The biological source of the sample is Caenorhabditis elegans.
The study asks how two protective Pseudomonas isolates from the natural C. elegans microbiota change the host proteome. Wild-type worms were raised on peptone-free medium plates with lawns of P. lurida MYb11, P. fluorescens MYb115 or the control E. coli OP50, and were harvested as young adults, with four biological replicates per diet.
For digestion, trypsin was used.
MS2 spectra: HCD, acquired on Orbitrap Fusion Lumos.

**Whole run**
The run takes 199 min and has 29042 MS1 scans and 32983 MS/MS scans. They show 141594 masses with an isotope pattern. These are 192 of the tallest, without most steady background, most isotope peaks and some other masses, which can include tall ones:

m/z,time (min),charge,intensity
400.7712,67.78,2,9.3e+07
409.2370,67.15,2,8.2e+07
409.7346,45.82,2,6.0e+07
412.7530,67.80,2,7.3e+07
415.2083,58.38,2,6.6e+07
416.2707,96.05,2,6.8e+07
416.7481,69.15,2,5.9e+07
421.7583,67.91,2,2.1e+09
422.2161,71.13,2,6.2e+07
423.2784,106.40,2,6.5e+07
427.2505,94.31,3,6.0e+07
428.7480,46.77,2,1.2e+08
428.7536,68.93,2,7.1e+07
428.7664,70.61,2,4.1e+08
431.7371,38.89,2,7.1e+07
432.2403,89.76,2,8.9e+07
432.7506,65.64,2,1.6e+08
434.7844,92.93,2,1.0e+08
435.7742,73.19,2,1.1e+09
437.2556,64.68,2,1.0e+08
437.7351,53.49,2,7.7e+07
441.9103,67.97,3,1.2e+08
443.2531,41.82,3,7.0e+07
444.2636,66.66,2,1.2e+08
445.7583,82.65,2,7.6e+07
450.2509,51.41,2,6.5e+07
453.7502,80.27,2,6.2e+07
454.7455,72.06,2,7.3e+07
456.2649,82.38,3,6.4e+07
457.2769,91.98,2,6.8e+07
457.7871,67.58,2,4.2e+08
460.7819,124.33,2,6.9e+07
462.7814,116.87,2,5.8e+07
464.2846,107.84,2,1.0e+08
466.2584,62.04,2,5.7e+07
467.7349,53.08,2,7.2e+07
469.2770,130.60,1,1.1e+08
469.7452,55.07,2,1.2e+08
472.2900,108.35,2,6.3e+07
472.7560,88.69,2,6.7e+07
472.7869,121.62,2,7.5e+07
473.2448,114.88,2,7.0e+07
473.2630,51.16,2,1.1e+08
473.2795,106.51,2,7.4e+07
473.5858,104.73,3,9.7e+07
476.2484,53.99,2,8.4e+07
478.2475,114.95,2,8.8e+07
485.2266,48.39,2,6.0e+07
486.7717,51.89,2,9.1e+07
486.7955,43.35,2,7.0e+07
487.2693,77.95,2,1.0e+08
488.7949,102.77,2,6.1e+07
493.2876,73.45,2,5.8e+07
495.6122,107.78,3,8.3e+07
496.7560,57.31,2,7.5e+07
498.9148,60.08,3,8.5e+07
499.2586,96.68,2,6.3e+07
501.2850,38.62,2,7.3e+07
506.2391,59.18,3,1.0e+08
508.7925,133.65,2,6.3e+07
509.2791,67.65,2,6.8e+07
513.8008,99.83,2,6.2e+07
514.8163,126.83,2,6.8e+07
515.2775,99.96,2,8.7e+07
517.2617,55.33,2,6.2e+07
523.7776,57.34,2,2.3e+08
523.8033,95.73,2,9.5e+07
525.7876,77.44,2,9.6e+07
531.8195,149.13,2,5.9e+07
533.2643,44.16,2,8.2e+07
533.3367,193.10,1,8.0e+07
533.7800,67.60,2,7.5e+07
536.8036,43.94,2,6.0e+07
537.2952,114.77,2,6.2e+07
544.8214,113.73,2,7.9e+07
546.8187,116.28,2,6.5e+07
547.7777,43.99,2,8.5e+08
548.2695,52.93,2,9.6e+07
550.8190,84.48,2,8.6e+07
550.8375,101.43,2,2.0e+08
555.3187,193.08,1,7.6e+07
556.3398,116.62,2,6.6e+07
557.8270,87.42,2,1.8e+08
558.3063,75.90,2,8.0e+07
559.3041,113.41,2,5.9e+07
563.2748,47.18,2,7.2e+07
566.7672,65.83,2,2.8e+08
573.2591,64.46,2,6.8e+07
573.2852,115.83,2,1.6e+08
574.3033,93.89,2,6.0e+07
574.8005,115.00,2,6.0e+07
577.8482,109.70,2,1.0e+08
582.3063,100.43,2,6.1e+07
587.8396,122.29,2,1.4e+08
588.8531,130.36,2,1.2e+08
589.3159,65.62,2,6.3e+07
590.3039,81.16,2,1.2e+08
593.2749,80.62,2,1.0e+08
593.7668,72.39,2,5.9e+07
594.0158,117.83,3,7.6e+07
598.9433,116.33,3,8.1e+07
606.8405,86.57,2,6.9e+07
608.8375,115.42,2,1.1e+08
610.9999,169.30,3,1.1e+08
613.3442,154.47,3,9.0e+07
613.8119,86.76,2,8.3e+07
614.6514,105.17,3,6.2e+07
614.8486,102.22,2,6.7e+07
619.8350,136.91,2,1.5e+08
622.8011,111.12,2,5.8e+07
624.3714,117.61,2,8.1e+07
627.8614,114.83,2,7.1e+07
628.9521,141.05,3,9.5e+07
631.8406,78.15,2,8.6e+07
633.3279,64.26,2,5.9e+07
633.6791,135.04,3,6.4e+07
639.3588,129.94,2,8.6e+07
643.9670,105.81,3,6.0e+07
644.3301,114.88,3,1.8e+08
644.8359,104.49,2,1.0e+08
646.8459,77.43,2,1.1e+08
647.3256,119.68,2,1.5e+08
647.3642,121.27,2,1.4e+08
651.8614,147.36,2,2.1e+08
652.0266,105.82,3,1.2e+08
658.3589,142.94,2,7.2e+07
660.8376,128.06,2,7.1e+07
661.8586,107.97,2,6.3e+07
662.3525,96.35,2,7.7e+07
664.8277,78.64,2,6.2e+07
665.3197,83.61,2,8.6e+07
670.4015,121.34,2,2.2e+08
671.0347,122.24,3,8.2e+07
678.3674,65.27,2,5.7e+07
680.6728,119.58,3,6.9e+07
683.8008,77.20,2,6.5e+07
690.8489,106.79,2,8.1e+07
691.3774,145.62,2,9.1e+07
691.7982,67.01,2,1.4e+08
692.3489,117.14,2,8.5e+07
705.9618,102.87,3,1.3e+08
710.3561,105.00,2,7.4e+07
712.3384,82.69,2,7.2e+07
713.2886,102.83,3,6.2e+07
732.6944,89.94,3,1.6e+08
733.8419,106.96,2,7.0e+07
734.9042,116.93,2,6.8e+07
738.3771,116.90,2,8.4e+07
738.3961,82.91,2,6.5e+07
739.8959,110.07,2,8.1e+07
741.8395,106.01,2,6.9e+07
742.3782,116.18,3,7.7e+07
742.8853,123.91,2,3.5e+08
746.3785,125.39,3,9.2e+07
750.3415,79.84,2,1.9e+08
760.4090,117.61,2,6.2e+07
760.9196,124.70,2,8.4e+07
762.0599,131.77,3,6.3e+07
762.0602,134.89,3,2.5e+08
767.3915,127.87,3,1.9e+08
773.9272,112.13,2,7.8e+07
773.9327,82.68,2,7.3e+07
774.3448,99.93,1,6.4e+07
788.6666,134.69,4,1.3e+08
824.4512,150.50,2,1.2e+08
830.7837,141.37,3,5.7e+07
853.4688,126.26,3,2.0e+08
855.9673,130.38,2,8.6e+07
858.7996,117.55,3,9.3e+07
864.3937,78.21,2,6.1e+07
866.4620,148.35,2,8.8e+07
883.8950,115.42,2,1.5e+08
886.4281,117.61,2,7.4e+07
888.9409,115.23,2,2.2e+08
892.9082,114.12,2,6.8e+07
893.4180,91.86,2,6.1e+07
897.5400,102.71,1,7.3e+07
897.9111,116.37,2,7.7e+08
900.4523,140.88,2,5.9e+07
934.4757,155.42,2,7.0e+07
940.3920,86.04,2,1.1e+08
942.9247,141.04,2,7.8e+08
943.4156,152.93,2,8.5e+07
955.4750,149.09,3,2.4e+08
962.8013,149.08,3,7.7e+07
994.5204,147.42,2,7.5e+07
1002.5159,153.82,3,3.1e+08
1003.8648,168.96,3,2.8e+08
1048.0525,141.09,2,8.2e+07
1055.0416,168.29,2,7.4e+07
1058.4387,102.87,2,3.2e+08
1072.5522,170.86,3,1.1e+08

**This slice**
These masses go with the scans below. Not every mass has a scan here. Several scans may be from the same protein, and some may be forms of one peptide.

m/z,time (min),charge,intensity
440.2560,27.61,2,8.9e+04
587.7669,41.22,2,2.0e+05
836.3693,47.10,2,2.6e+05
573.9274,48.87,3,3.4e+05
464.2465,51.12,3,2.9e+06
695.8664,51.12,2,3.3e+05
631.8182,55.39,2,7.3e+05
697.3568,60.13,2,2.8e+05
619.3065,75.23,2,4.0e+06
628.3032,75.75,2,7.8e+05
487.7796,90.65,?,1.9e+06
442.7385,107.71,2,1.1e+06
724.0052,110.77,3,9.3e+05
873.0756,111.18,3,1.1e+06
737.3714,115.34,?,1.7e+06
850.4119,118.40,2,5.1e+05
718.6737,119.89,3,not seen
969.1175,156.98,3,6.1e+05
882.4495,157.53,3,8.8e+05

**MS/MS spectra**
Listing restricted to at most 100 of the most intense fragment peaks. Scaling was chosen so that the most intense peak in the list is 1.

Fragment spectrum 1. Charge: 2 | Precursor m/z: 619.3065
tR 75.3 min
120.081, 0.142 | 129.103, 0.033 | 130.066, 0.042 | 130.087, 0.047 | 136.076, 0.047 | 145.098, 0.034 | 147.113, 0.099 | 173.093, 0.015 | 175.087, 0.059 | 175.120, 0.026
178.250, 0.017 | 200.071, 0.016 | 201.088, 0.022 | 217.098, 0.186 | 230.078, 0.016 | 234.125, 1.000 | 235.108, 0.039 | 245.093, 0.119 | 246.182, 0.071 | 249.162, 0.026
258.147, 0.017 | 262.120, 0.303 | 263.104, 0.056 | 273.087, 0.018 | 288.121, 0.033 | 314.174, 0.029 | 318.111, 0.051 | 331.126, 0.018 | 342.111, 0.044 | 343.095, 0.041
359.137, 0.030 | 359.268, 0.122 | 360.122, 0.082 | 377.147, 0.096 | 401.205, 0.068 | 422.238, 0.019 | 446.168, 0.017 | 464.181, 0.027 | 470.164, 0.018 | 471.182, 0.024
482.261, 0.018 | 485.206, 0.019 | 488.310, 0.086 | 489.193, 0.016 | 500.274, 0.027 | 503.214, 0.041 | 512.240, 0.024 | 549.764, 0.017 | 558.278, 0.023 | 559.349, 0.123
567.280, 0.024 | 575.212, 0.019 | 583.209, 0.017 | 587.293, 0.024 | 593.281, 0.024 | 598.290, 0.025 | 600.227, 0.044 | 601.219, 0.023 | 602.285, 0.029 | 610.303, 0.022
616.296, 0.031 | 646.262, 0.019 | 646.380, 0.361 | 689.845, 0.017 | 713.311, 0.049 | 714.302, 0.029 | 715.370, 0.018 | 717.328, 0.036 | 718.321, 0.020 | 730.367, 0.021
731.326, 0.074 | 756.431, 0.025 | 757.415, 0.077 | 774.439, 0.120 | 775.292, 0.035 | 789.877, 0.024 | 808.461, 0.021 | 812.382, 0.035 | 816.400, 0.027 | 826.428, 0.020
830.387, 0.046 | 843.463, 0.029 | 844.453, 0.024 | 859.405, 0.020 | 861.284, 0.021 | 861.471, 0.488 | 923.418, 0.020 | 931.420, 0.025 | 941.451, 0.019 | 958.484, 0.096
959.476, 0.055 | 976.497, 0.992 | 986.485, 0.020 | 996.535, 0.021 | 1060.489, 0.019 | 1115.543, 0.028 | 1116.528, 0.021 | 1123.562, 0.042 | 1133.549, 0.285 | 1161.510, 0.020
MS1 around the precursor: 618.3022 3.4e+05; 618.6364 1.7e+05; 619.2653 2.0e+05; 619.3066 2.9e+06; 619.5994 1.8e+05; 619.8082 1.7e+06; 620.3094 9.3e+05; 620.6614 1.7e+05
Fragment ions: 147.113 y1, 246.182 y2, 359.268 y3, 488.310 y4, 559.349 y5, 646.380 y6, 774.439 y7, 861.471 y8, 976.497 y9, 1123.562 y10, 262.120 b2, 377.147 b3, 464.181 b4, 129.103 y1-H2O, 130.087 y1-NH3, 756.431 y7-H2O, 757.415 y7-NH3, 843.463 y8-H2O, 844.453 y8-NH3, 422.238 y8-H2O++, 958.484 y9-H2O, 959.476 y9-NH3, 245.093 b2-NH3, 359.137 b3-H2O, 360.122 b3-NH3, 446.168 b4-H2O, 575.212 b5-NH3, 234.125 a2, 610.303 parent-H2O++, 173.093 internal AE-CO, 201.088 internal AE, 235.108 internal FD-CO, 263.104 internal FD, 288.121 internal SAE, 314.174 internal AEL, 331.126 internal DSQ, 401.205 internal SAEL, 120.081 imm. F
Top hit: NFDSQSAELVK - confident
From: DUF148 domain-containing protein (CELE_Y47G6A.15, Q65XX4)

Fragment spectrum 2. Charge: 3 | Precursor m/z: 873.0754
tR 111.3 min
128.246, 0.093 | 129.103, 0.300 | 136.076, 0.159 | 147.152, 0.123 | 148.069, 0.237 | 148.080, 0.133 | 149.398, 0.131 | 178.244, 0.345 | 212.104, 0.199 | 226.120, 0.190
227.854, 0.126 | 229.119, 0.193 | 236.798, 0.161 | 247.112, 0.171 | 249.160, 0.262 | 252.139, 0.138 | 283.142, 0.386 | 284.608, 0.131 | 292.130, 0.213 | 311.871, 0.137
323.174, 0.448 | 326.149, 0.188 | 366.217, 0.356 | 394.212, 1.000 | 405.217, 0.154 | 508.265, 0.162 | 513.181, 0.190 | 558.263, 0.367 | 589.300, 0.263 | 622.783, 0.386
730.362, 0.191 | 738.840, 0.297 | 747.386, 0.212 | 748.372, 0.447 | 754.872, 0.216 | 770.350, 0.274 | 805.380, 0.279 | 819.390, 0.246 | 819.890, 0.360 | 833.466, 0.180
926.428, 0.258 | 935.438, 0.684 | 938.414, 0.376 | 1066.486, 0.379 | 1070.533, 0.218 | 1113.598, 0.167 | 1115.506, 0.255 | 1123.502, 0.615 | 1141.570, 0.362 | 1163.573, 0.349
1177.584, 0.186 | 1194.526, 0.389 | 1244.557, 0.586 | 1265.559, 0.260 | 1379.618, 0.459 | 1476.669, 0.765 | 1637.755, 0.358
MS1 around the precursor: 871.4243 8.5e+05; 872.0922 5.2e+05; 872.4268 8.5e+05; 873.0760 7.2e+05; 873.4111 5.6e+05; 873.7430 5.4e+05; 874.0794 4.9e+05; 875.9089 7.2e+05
Fragment ions: 513.181 y4, 938.414 y9, 1066.486 y11, 1123.502 y12, 1194.526 y13, 1265.559 y14, 1379.618 y16, 1476.669 y17, 405.217 b3, 748.372 b8, 1070.533 b12, 1141.570 b13, 730.362 b8-H2O, 249.160 a2, 212.104 internal PGG, 226.120 internal GAP, 283.142 internal GGAP, 323.174 internal GAPP, 394.212 internal PPGAA, 136.076 imm. Y
Top hit: LYQSAGGAPPGAAPGGAAGGAGGPTIEEVD with a sodium ion in place of a proton (+21.982 Da) (unlocalised) - tentative
From: Heat shock protein hsp-1 (hsp-1, P09446), if the peptide is right

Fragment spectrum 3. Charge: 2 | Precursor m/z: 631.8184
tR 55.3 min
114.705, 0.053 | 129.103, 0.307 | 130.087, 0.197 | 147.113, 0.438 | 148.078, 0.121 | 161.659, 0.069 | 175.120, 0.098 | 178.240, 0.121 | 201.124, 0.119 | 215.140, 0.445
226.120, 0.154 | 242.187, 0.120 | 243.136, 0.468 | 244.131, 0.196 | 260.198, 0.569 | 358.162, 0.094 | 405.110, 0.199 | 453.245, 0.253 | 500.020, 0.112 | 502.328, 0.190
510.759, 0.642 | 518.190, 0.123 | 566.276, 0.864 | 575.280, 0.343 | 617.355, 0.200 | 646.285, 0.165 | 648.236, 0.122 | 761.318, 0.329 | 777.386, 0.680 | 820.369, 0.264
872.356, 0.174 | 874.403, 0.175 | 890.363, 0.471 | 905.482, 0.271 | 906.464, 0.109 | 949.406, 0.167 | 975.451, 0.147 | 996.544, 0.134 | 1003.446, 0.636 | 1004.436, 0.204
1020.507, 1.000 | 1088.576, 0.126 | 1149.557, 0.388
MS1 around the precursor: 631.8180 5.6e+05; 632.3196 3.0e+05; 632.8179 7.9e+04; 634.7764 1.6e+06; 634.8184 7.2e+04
Fragment ions: 147.113 y1, 260.198 y2, 502.328 y4, 617.355 y5, 777.386 y6, 905.482 y7, 453.245 y7++, 1020.507 y8, 510.759 y8++, 1149.557 y9, 575.280 y9++, 243.136 b2, 358.162 b3, 646.285 b5, 761.318 b6, 890.363 b7, 1003.446 b8, 129.103 y1-H2O, 130.087 y1-NH3, 242.187 y2-H2O, 566.276 y9-H2O++, 872.356 b7-H2O, 215.140 a2, 975.451 a8, 244.131 internal DK, 405.110 internal C(cam)DE
Top hit: IEDKC(cam)DEILK - confident
From: Heat shock protein hsp-1 (hsp-1, P09446)

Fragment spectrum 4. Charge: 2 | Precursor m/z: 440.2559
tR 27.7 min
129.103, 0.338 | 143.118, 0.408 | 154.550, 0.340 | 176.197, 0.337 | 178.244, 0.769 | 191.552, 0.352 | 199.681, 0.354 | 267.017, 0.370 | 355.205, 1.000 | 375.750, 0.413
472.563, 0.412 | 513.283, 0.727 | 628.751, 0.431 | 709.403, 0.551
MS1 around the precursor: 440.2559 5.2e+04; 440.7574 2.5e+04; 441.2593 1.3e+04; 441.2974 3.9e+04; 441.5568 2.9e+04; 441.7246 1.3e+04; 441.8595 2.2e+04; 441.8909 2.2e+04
Fragment ions: 513.283 y4, 709.403 y6, 355.205 y6++, 129.103 y1-H2O, 143.118 a2
Top hit: GIPVTQHK - tentative
From: DNA topoisomerase 2 top-2 (top-2, Q23670), if the peptide is right

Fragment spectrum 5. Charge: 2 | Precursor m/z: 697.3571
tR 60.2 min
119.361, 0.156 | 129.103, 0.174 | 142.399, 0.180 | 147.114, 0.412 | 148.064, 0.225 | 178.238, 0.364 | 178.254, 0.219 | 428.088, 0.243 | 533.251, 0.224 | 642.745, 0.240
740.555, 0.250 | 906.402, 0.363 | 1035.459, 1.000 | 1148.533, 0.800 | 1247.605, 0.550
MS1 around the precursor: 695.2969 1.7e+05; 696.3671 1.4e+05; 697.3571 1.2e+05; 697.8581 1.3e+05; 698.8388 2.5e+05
Fragment ions: 147.114 y1, 533.251 b4, 906.402 b8, 1035.459 b9, 1148.533 b10, 1247.605 b11, 129.103 y1-H2O
Top hit: RNFDSQSAELVK - fairly confident
From: DUF148 domain-containing protein (CELE_Y47G6A.15, Q65XX4)

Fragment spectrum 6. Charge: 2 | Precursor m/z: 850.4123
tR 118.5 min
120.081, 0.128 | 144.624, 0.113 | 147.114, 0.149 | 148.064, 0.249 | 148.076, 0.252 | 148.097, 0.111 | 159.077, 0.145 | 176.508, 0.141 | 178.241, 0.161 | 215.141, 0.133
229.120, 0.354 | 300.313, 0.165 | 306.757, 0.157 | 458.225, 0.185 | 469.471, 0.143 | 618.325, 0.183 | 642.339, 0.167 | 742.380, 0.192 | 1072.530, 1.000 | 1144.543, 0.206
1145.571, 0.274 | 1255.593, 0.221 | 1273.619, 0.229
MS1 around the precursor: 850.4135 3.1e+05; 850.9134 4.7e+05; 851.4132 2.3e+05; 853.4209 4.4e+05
Fragment ions: 147.114 y1, 742.380 y6, 1144.543 y10, 229.120 b2, 1255.593 y11-NH3, 120.081 imm. F
Top hit: LDAQQDSSLTFEAFK - fairly confident
From: Protein-tyrosine phosphatase (CELE_Y48G9A.9, Q7YZG5)

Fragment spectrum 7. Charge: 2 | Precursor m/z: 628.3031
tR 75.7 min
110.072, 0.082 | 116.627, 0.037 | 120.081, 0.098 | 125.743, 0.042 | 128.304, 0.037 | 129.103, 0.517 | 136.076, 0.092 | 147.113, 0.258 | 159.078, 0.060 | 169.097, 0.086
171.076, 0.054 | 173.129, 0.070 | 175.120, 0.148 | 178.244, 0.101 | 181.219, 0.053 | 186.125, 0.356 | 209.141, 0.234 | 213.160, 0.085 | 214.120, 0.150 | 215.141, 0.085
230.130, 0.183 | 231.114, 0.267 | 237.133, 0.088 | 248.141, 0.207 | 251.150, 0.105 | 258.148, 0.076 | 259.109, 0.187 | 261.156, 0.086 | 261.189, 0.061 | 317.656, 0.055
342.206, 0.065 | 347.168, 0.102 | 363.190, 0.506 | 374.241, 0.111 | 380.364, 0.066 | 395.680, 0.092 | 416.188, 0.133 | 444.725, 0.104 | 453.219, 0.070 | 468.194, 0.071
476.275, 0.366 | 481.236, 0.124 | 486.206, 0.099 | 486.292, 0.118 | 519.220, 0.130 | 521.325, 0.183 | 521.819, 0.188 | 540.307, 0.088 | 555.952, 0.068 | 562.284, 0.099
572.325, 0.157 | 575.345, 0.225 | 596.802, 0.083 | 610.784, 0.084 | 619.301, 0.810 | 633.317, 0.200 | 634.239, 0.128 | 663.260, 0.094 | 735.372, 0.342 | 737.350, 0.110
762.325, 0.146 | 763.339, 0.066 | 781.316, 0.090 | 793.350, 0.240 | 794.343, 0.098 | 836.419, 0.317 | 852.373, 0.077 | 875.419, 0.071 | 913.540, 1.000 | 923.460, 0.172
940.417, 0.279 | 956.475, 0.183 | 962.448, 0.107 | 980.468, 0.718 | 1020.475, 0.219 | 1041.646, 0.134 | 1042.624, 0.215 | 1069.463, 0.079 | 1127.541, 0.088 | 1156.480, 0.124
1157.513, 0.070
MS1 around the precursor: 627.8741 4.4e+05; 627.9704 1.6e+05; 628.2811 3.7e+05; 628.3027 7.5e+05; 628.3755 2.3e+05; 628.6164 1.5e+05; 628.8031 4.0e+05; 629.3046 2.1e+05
Fragment ions: 147.113 y1, 363.190 y3, 476.275 y4, 575.345 y5, 735.372 y6, 836.419 y7, 923.460 y8, 1127.541 y10, 980.468 b9, 129.103 y1-H2O, 258.148 y2-H2O, 453.219 y8-H2O++, 259.109 b2-NH3, 663.260 b6-H2O, 762.325 b7-H2O, 875.419 b8-H2O, 962.448 b9-H2O, 248.141 a2, 619.301 parent-H2O++, 120.081 imm. F
Top hit: QFGSTC(cam)VLSEK - confident
From: DNA topoisomerase 2 top-2 (top-2, Q23670)

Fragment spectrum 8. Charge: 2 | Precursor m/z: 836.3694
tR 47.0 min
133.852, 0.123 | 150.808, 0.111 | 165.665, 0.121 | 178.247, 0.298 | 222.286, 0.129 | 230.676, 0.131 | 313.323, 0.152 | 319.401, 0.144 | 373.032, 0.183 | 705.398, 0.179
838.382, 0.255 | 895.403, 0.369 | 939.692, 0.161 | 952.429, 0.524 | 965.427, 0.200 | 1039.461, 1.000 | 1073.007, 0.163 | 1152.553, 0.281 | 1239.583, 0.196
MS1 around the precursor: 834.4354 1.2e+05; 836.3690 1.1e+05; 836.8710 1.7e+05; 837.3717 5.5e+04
Fragment ions: 838.382 y10, 895.403 y11, 952.429 y12, 1039.461 y13, 1152.553 y14, 1239.583 y15
Top hit: SSSGGGSLSGGGGGGGGFSSR - fairly confident
From: CX domain-containing protein (pqn-83, Q9U2K1)

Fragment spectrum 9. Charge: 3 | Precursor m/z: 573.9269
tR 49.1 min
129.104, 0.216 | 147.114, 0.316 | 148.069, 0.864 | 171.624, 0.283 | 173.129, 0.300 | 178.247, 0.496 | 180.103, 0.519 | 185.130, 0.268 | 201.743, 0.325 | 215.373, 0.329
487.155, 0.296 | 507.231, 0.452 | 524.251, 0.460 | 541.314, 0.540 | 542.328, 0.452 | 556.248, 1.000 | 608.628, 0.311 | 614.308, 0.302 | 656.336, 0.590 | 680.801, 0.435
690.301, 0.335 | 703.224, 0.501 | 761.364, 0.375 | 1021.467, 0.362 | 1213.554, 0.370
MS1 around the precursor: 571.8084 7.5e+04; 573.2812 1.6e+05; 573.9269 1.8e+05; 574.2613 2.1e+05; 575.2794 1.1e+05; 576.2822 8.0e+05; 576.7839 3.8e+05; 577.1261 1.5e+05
Fragment ions: 147.114 y1, 541.314 y5, 656.336 y6, 1213.554 y11, 680.801 y12++, 507.231 b4, 129.104 y1-H2O
Top hit: LM(ox)VM(ox)ADQDQDGSHIK - fairly confident
From: DNA topoisomerase 2 top-2 (top-2, Q23670)

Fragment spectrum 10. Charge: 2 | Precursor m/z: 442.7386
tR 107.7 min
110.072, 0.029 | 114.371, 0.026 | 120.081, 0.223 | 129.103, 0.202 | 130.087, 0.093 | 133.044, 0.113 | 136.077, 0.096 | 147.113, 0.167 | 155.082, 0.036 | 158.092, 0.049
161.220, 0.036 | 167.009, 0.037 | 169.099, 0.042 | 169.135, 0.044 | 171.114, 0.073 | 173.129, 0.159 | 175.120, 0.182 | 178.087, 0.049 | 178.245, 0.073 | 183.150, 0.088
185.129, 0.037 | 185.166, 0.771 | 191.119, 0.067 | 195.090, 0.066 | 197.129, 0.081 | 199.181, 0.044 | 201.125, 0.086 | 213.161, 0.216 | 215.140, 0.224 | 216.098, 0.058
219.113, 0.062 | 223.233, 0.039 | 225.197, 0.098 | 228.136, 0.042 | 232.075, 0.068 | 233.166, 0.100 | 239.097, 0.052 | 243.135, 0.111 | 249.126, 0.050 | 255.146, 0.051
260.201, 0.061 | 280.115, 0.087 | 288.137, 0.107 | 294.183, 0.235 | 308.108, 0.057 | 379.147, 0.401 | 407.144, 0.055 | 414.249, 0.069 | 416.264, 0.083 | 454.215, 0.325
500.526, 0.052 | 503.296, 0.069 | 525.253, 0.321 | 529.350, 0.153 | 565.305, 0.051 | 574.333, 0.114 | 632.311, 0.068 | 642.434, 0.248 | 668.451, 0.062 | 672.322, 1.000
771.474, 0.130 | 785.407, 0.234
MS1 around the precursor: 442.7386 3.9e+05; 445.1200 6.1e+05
Fragment ions: 147.113 y1, 294.183 y2, 454.215 y3, 525.253 y4, 672.322 y5, 785.407 y6, 213.161 b2, 129.103 y1-H2O, 130.087 y1-NH3, 185.166 a2, 191.119 internal FA-CO, 219.113 internal FA, 232.075 internal AC(cam), 280.115 internal C(cam)F-CO, 308.108 internal C(cam)F, 379.147 internal FAC(cam), 120.081 imm. F, 133.044 imm. C(cam)
Top hit: VLFAC(cam)FK - confident
From: DNA topoisomerase 2 top-2 (top-2, Q23670) (or a close relative)

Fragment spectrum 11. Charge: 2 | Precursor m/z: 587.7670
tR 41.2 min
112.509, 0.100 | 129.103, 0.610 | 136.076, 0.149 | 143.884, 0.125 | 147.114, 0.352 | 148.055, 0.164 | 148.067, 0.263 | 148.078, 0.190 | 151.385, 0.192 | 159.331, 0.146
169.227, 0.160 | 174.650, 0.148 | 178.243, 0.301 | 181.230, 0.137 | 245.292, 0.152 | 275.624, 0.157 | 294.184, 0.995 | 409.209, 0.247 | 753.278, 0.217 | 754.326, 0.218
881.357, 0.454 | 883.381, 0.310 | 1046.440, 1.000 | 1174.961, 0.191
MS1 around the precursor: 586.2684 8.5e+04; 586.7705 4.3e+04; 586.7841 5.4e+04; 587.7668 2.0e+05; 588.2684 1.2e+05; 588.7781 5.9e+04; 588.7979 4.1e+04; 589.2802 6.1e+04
Fragment ions: 147.114 y1, 294.184 y2, 409.209 y3, 754.326 y6, 883.381 y7, 1046.440 y8, 881.357 b7, 129.103 y1-H2O, 136.076 imm. Y
Top hit: KYETEDDFK - confident
From: DNA topoisomerase 2 top-2 (top-2, Q23670) (or a close relative)

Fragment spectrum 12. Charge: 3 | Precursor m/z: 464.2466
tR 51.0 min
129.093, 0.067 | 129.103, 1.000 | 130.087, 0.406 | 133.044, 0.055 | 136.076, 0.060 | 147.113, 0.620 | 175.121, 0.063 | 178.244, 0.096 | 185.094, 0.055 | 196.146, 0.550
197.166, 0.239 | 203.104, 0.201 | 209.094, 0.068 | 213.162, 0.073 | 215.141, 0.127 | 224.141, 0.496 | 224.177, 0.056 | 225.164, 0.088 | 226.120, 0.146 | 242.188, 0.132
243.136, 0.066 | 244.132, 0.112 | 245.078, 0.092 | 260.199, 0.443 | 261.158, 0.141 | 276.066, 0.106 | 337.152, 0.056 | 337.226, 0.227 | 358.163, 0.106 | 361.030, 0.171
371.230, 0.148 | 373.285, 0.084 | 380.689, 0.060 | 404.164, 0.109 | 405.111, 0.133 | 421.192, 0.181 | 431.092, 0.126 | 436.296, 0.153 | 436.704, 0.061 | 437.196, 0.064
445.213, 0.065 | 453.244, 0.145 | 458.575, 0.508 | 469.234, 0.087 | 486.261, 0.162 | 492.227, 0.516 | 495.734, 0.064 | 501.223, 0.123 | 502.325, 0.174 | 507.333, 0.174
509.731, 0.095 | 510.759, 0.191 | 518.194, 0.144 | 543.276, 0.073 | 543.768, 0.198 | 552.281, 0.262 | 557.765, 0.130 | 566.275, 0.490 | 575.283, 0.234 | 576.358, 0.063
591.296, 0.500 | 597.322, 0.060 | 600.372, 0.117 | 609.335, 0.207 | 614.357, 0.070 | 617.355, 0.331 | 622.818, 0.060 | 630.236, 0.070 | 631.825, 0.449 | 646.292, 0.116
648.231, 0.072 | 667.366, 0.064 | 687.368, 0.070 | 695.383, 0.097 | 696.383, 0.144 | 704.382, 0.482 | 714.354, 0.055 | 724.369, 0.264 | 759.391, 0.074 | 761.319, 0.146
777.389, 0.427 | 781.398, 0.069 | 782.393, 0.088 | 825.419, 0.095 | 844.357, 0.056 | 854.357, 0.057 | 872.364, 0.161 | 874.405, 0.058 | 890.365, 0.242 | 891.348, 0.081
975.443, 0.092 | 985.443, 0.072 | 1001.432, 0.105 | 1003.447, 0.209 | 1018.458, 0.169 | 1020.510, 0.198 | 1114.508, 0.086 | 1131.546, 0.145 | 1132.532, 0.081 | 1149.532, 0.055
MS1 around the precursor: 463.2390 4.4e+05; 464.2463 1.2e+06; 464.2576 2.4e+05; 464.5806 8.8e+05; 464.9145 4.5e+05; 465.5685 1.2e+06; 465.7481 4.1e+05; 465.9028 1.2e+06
Relative to scan 3, this peptide measures about 128.10 Da heavier. Recurring here: that scan's y2, y4, y5, y6, y7++, y8, y8++ and y9++. Moved by the same mass: that scan's b2 to 371.230 (b3 here), b3 to 486.261 (b4 here), b7 to 1018.458 (b8 here), b8 to 1131.546 (b9 here).
Fragment ions: 147.113 y1, 260.199 y2, 373.285 y3, 502.325 y4, 617.355 y5, 777.389 y6, 453.244 y7++, 1020.510 y8, 510.759 y8++, 575.283 y9++, 631.825 y10++, 242.188 b2, 371.230 b3, 486.261 b4, 614.357 b5, 445.213 b7++, 1018.458 b8, 509.731 b8++, 1131.546 b9, 566.275 b9++, 622.818 b10++, 129.103 y1-H2O, 130.087 y1-NH3, 380.689 y6-NH3++, 1132.532 y9-NH3, 224.177 b2-H2O, 225.164 b2-NH3, 469.234 b4-NH3, 597.322 b5-NH3, 436.704 b7-NH3++, 1001.432 b8-NH3, 501.223 b8-NH3++, 1114.508 b9-NH3, 557.765 b9-NH3++, 458.575 parent-NH3+++, 358.163 internal IED, 404.164 internal DKC(cam), 405.111 internal C(cam)DE, 518.194 internal C(cam)DEI, 133.044 imm. C(cam)
Top hit: KIEDKC(cam)DEILK - confident
From: Heat shock protein hsp-1 (hsp-1, P09446)

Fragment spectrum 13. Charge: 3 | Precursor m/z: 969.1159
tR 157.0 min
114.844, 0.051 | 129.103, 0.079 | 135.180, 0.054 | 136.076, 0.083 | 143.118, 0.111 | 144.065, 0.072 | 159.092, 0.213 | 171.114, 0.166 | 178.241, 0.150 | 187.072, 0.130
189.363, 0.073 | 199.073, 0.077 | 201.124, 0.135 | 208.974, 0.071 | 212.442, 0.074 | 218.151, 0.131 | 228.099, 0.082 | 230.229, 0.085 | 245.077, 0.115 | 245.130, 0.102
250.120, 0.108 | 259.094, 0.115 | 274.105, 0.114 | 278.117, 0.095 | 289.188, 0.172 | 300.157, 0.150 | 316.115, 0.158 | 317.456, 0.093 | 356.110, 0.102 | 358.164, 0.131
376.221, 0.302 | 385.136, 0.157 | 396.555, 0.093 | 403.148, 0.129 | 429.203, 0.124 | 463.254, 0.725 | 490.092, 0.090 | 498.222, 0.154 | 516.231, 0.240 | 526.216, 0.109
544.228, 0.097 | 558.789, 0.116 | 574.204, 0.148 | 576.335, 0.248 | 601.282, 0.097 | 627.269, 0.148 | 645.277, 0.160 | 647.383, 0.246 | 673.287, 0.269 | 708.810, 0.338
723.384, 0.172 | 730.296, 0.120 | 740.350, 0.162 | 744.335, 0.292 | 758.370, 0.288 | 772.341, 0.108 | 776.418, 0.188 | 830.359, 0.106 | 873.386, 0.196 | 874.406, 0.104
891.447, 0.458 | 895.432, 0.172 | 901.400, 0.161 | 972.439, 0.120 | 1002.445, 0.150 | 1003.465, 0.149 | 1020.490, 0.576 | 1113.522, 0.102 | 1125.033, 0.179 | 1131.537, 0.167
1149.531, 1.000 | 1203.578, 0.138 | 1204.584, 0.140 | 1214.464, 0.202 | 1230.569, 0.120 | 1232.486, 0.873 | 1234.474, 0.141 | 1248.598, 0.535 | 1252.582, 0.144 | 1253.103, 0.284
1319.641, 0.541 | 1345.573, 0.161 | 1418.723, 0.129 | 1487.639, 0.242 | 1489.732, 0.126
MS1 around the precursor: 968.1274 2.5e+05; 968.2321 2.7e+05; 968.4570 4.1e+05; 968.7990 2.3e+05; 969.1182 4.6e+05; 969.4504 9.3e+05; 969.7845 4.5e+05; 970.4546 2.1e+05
Fragment ions: 218.151 y2, 289.188 y3, 376.221 y4, 463.254 y5, 576.335 y6, 647.383 y7, 776.418 y8, 891.447 y9, 1020.490 y10, 1149.531 y11, 1248.598 y12, 1319.641 y13, 1418.723 y14, 1489.732 y15, 274.105 b3, 403.148 b4, 516.231 b5, 645.277 b6, 873.386 b8, 1232.486 b11, 1345.573 b12, 1487.639 b14, 129.103 y1-H2O, 201.124 y2-NH3, 1003.465 y10-NH3, 199.073 b2-H2O, 385.136 b4-H2O, 498.222 b5-H2O, 627.269 b6-H2O, 740.350 b7-H2O, 1214.464 b11-H2O, 143.118 internal AV-CO, 171.114 internal AV, 187.072 internal GE, 245.077 internal DE, 259.094 internal EE, 300.157 internal GEI, 316.115 internal DEA, 358.164 internal ELD, 429.203 internal GEIE
Top hit: ESGEIELDEDDLAAVAVEEDEAISSAAK - confident
From: DNA topoisomerase 2 top-2 (top-2, Q23670)

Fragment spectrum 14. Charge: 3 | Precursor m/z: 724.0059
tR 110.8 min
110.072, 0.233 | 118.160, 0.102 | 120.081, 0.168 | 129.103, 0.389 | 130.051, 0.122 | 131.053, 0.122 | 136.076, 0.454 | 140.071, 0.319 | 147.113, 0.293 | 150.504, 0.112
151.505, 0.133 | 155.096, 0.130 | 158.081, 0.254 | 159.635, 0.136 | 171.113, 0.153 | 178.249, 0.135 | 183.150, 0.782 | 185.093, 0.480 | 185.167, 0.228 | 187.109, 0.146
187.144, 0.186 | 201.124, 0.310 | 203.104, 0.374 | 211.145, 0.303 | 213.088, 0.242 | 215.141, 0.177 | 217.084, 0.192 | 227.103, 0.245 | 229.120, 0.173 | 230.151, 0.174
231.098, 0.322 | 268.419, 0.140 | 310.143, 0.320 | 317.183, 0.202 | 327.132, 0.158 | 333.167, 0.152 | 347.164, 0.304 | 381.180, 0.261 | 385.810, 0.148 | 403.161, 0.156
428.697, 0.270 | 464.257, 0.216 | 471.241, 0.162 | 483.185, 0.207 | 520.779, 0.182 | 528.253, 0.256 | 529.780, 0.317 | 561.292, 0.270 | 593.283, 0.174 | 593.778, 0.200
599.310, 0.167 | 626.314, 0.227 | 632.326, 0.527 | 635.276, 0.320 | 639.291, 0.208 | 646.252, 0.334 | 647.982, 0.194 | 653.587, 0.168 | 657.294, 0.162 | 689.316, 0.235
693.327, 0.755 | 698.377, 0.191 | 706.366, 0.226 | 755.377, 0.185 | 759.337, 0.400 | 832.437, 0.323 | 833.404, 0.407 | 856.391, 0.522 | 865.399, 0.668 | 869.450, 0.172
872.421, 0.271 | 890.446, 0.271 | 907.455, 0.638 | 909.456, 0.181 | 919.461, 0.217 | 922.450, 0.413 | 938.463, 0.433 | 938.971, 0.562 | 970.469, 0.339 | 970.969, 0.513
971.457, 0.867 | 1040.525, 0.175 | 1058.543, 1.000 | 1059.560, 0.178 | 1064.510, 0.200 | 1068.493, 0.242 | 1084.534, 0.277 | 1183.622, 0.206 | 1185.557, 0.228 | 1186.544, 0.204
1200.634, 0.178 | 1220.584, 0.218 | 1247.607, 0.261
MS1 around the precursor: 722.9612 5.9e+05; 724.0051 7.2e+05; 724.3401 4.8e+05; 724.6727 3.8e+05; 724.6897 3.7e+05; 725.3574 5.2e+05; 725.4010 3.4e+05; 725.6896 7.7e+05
Fragment ions: 147.113 y1, 381.180 y3, 528.253 y4, 755.377 y6, 971.457 y8, 1084.534 y9, 1247.607 y10, 865.399 y14++, 970.469 y16++, 231.098 b2, 129.103 y1-H2O, 230.151 y2-CH4SO, 317.183 y3-CH4SO, 907.455 y8-CH4SO, 856.391 y14-H2O++, 938.463 y16-CH4SO++, 213.088 b2-H2O, 310.143 b3-H2O, 639.291 b6-H2O, 203.104 a2, 483.185 internal SEEH, 693.327 internal PLSEEH, 110.072 imm. H, 120.081 imm. F, 136.076 imm. Y, 938.971 y16-CH4SO++ isotope, 970.969 y16++ isotope
Top hit: ETPLSEEHYITDVQFSM(ox)K - confident
From: Nuclear protein localization protein 4 homolog 1 (npl-4.1, H2KYU6) (or a close relative)
Likely co-fragmented peptide: VEEALGVASEEPETVADEAVK, charge 3, m/z 724.69; its peaks: 229.120 b2, 561.292 y5, 599.310 b6, 632.326 y6, 698.377 b7, 1058.543 y10

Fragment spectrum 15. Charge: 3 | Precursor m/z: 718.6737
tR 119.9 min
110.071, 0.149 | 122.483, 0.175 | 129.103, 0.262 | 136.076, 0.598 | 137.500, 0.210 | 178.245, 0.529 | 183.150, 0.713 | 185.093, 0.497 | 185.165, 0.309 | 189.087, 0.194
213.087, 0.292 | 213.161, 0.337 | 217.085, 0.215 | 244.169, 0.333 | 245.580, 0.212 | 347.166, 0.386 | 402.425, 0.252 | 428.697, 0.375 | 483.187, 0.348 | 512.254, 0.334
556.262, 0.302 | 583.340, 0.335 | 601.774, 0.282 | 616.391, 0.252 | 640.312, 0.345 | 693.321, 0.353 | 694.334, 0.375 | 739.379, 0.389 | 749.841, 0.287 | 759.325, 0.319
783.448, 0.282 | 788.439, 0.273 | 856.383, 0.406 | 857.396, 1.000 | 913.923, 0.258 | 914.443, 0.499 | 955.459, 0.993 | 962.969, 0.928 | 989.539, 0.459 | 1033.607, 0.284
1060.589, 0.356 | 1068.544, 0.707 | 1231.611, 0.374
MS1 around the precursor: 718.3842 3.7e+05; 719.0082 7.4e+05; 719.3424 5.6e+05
Compared with scan 14, the neutral mass is about 16.00 Da lighter. Moved by the same mass: scan 14's y4 to 512.254, y6 to 739.379, y8 to 955.459, y9 to 1068.544, y10 to 1231.611.
Fragment ions: 512.254 y4, 640.312 y5, 739.379 y6, 955.459 y8, 1068.544 y9, 1231.611 y10, 857.396 y14++, 129.103 y1-H2O, 213.087 b2-H2O, 483.187 internal SEEH, 556.262 internal PLSEE, 693.321 internal PLSEEH, 110.071 imm. H, 136.076 imm. Y
Top hit: ETPLSEEHYITDVQFSMK - fairly confident
From: Nuclear protein localization protein 4 homolog 1 (npl-4.1, H2KYU6) (or a close relative)

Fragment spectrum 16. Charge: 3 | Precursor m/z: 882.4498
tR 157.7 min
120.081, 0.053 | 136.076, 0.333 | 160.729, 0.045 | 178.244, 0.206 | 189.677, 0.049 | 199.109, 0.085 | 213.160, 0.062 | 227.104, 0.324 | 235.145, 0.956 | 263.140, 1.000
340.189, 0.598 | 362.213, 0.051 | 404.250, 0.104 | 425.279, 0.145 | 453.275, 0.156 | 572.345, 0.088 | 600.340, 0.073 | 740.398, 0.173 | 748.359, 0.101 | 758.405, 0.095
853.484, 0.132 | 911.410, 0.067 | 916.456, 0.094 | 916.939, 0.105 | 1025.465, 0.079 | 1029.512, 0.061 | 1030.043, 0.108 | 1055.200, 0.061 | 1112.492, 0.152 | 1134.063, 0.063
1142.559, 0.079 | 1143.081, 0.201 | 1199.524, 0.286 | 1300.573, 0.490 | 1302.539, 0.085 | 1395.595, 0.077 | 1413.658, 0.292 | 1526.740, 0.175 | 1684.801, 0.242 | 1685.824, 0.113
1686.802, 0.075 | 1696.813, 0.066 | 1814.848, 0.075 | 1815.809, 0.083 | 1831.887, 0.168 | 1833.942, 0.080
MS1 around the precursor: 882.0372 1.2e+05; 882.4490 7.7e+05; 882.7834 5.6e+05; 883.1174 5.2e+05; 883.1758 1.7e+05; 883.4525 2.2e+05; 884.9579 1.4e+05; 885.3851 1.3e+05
Fragment ions: 404.250 y3, 748.359 y6, 911.410 y7, 1025.465 y8, 1112.492 y9, 1199.524 y10, 1300.573 y11, 1413.658 y12, 1526.740 y13, 1684.801 y15, 1831.887 y16, 916.456 y16++, 1029.512 y18++, 1142.559 y20++, 263.140 b2, 362.213 b3, 1814.848 y16-NH3, 1134.063 y20-NH3++, 235.145 a2, 199.109 internal PE-CO, 227.104 internal PE, 340.189 internal PEL, 453.275 internal PELI, 600.340 internal PELIF, 120.081 imm. F, 136.076 imm. Y
Top hit: VYVPELIFGTLLTSSNYNDDEKK - confident
From: DNA topoisomerase 2 top-2 (top-2, Q23670)

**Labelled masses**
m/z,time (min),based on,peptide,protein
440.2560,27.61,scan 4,GIPVTQHK (uncertain),"top-2, if the peptide is right"
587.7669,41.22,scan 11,KYETEDDFK,top-2 (or a close relative)
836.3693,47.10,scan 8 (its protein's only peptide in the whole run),SSSGGGSLSGGGGGGGGFSSR,pqn-83 (rests on one peptide)
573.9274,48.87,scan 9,LM(ox)VM(ox)ADQDQDGSHIK,top-2
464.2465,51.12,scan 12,KIEDKC(cam)DEILK,hsp-1
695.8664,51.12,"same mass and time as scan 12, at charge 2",KIEDKC(cam)DEILK,hsp-1
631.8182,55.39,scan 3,IEDKC(cam)DEILK,hsp-1
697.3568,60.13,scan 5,RNFDSQSAELVK,DUF148 domain-containing protein (Q65XX4)
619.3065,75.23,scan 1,NFDSQSAELVK,DUF148 domain-containing protein (Q65XX4)
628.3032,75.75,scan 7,QFGSTC(cam)VLSEK,top-2
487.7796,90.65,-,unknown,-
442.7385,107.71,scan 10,VLFAC(cam)FK,top-2 (or a close relative)
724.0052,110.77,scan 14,ETPLSEEHYITDVQFSM(ox)K,npl-4.1 (or a close relative)
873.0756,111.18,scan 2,"LYQSAGGAPPGAAPGGAAGGAGGPTIEEVD, carrying a sodium ion in place of a proton (+21.982 Da) at an undetermined site (only a guess)","hsp-1, if the peptide is right"
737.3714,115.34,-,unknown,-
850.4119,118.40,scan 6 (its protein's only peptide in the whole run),LDAQQDSSLTFEAFK,Protein-tyrosine phosphatase (Q7YZG5) (rests on one peptide)
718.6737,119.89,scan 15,ETPLSEEHYITDVQFSMK,npl-4.1 (or a close relative)
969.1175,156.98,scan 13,ESGEIELDEDDLAAVAVEEDEAISSAAK,top-2
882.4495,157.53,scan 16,VYVPELIFGTLLTSSNYNDDEKK,top-2

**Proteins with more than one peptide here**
- Scans 1 and 5: 2 peptides of DUF148 domain-containing protein (CELE_Y47G6A.15, Q65XX4). These scans cover residues 93-104 of its 278 residues.
- Scans 3 and 12: 2 peptides of Heat shock protein hsp-1 (hsp-1, P09446). These scans cover residues 570-580 of its 640 residues. Scan 2 may belong here too.
- Scans 7, 9, 10, 11, 13 and 16: 6 peptides of DNA topoisomerase 2 top-2 (top-2, Q23670). These scans cover residues 170-192, 422-432, 556-564, 571-585, 764-770 and 1137-1164 of its 1520 residues. 2 of the peptides could also come from a close relative. Scan 4 may belong here too.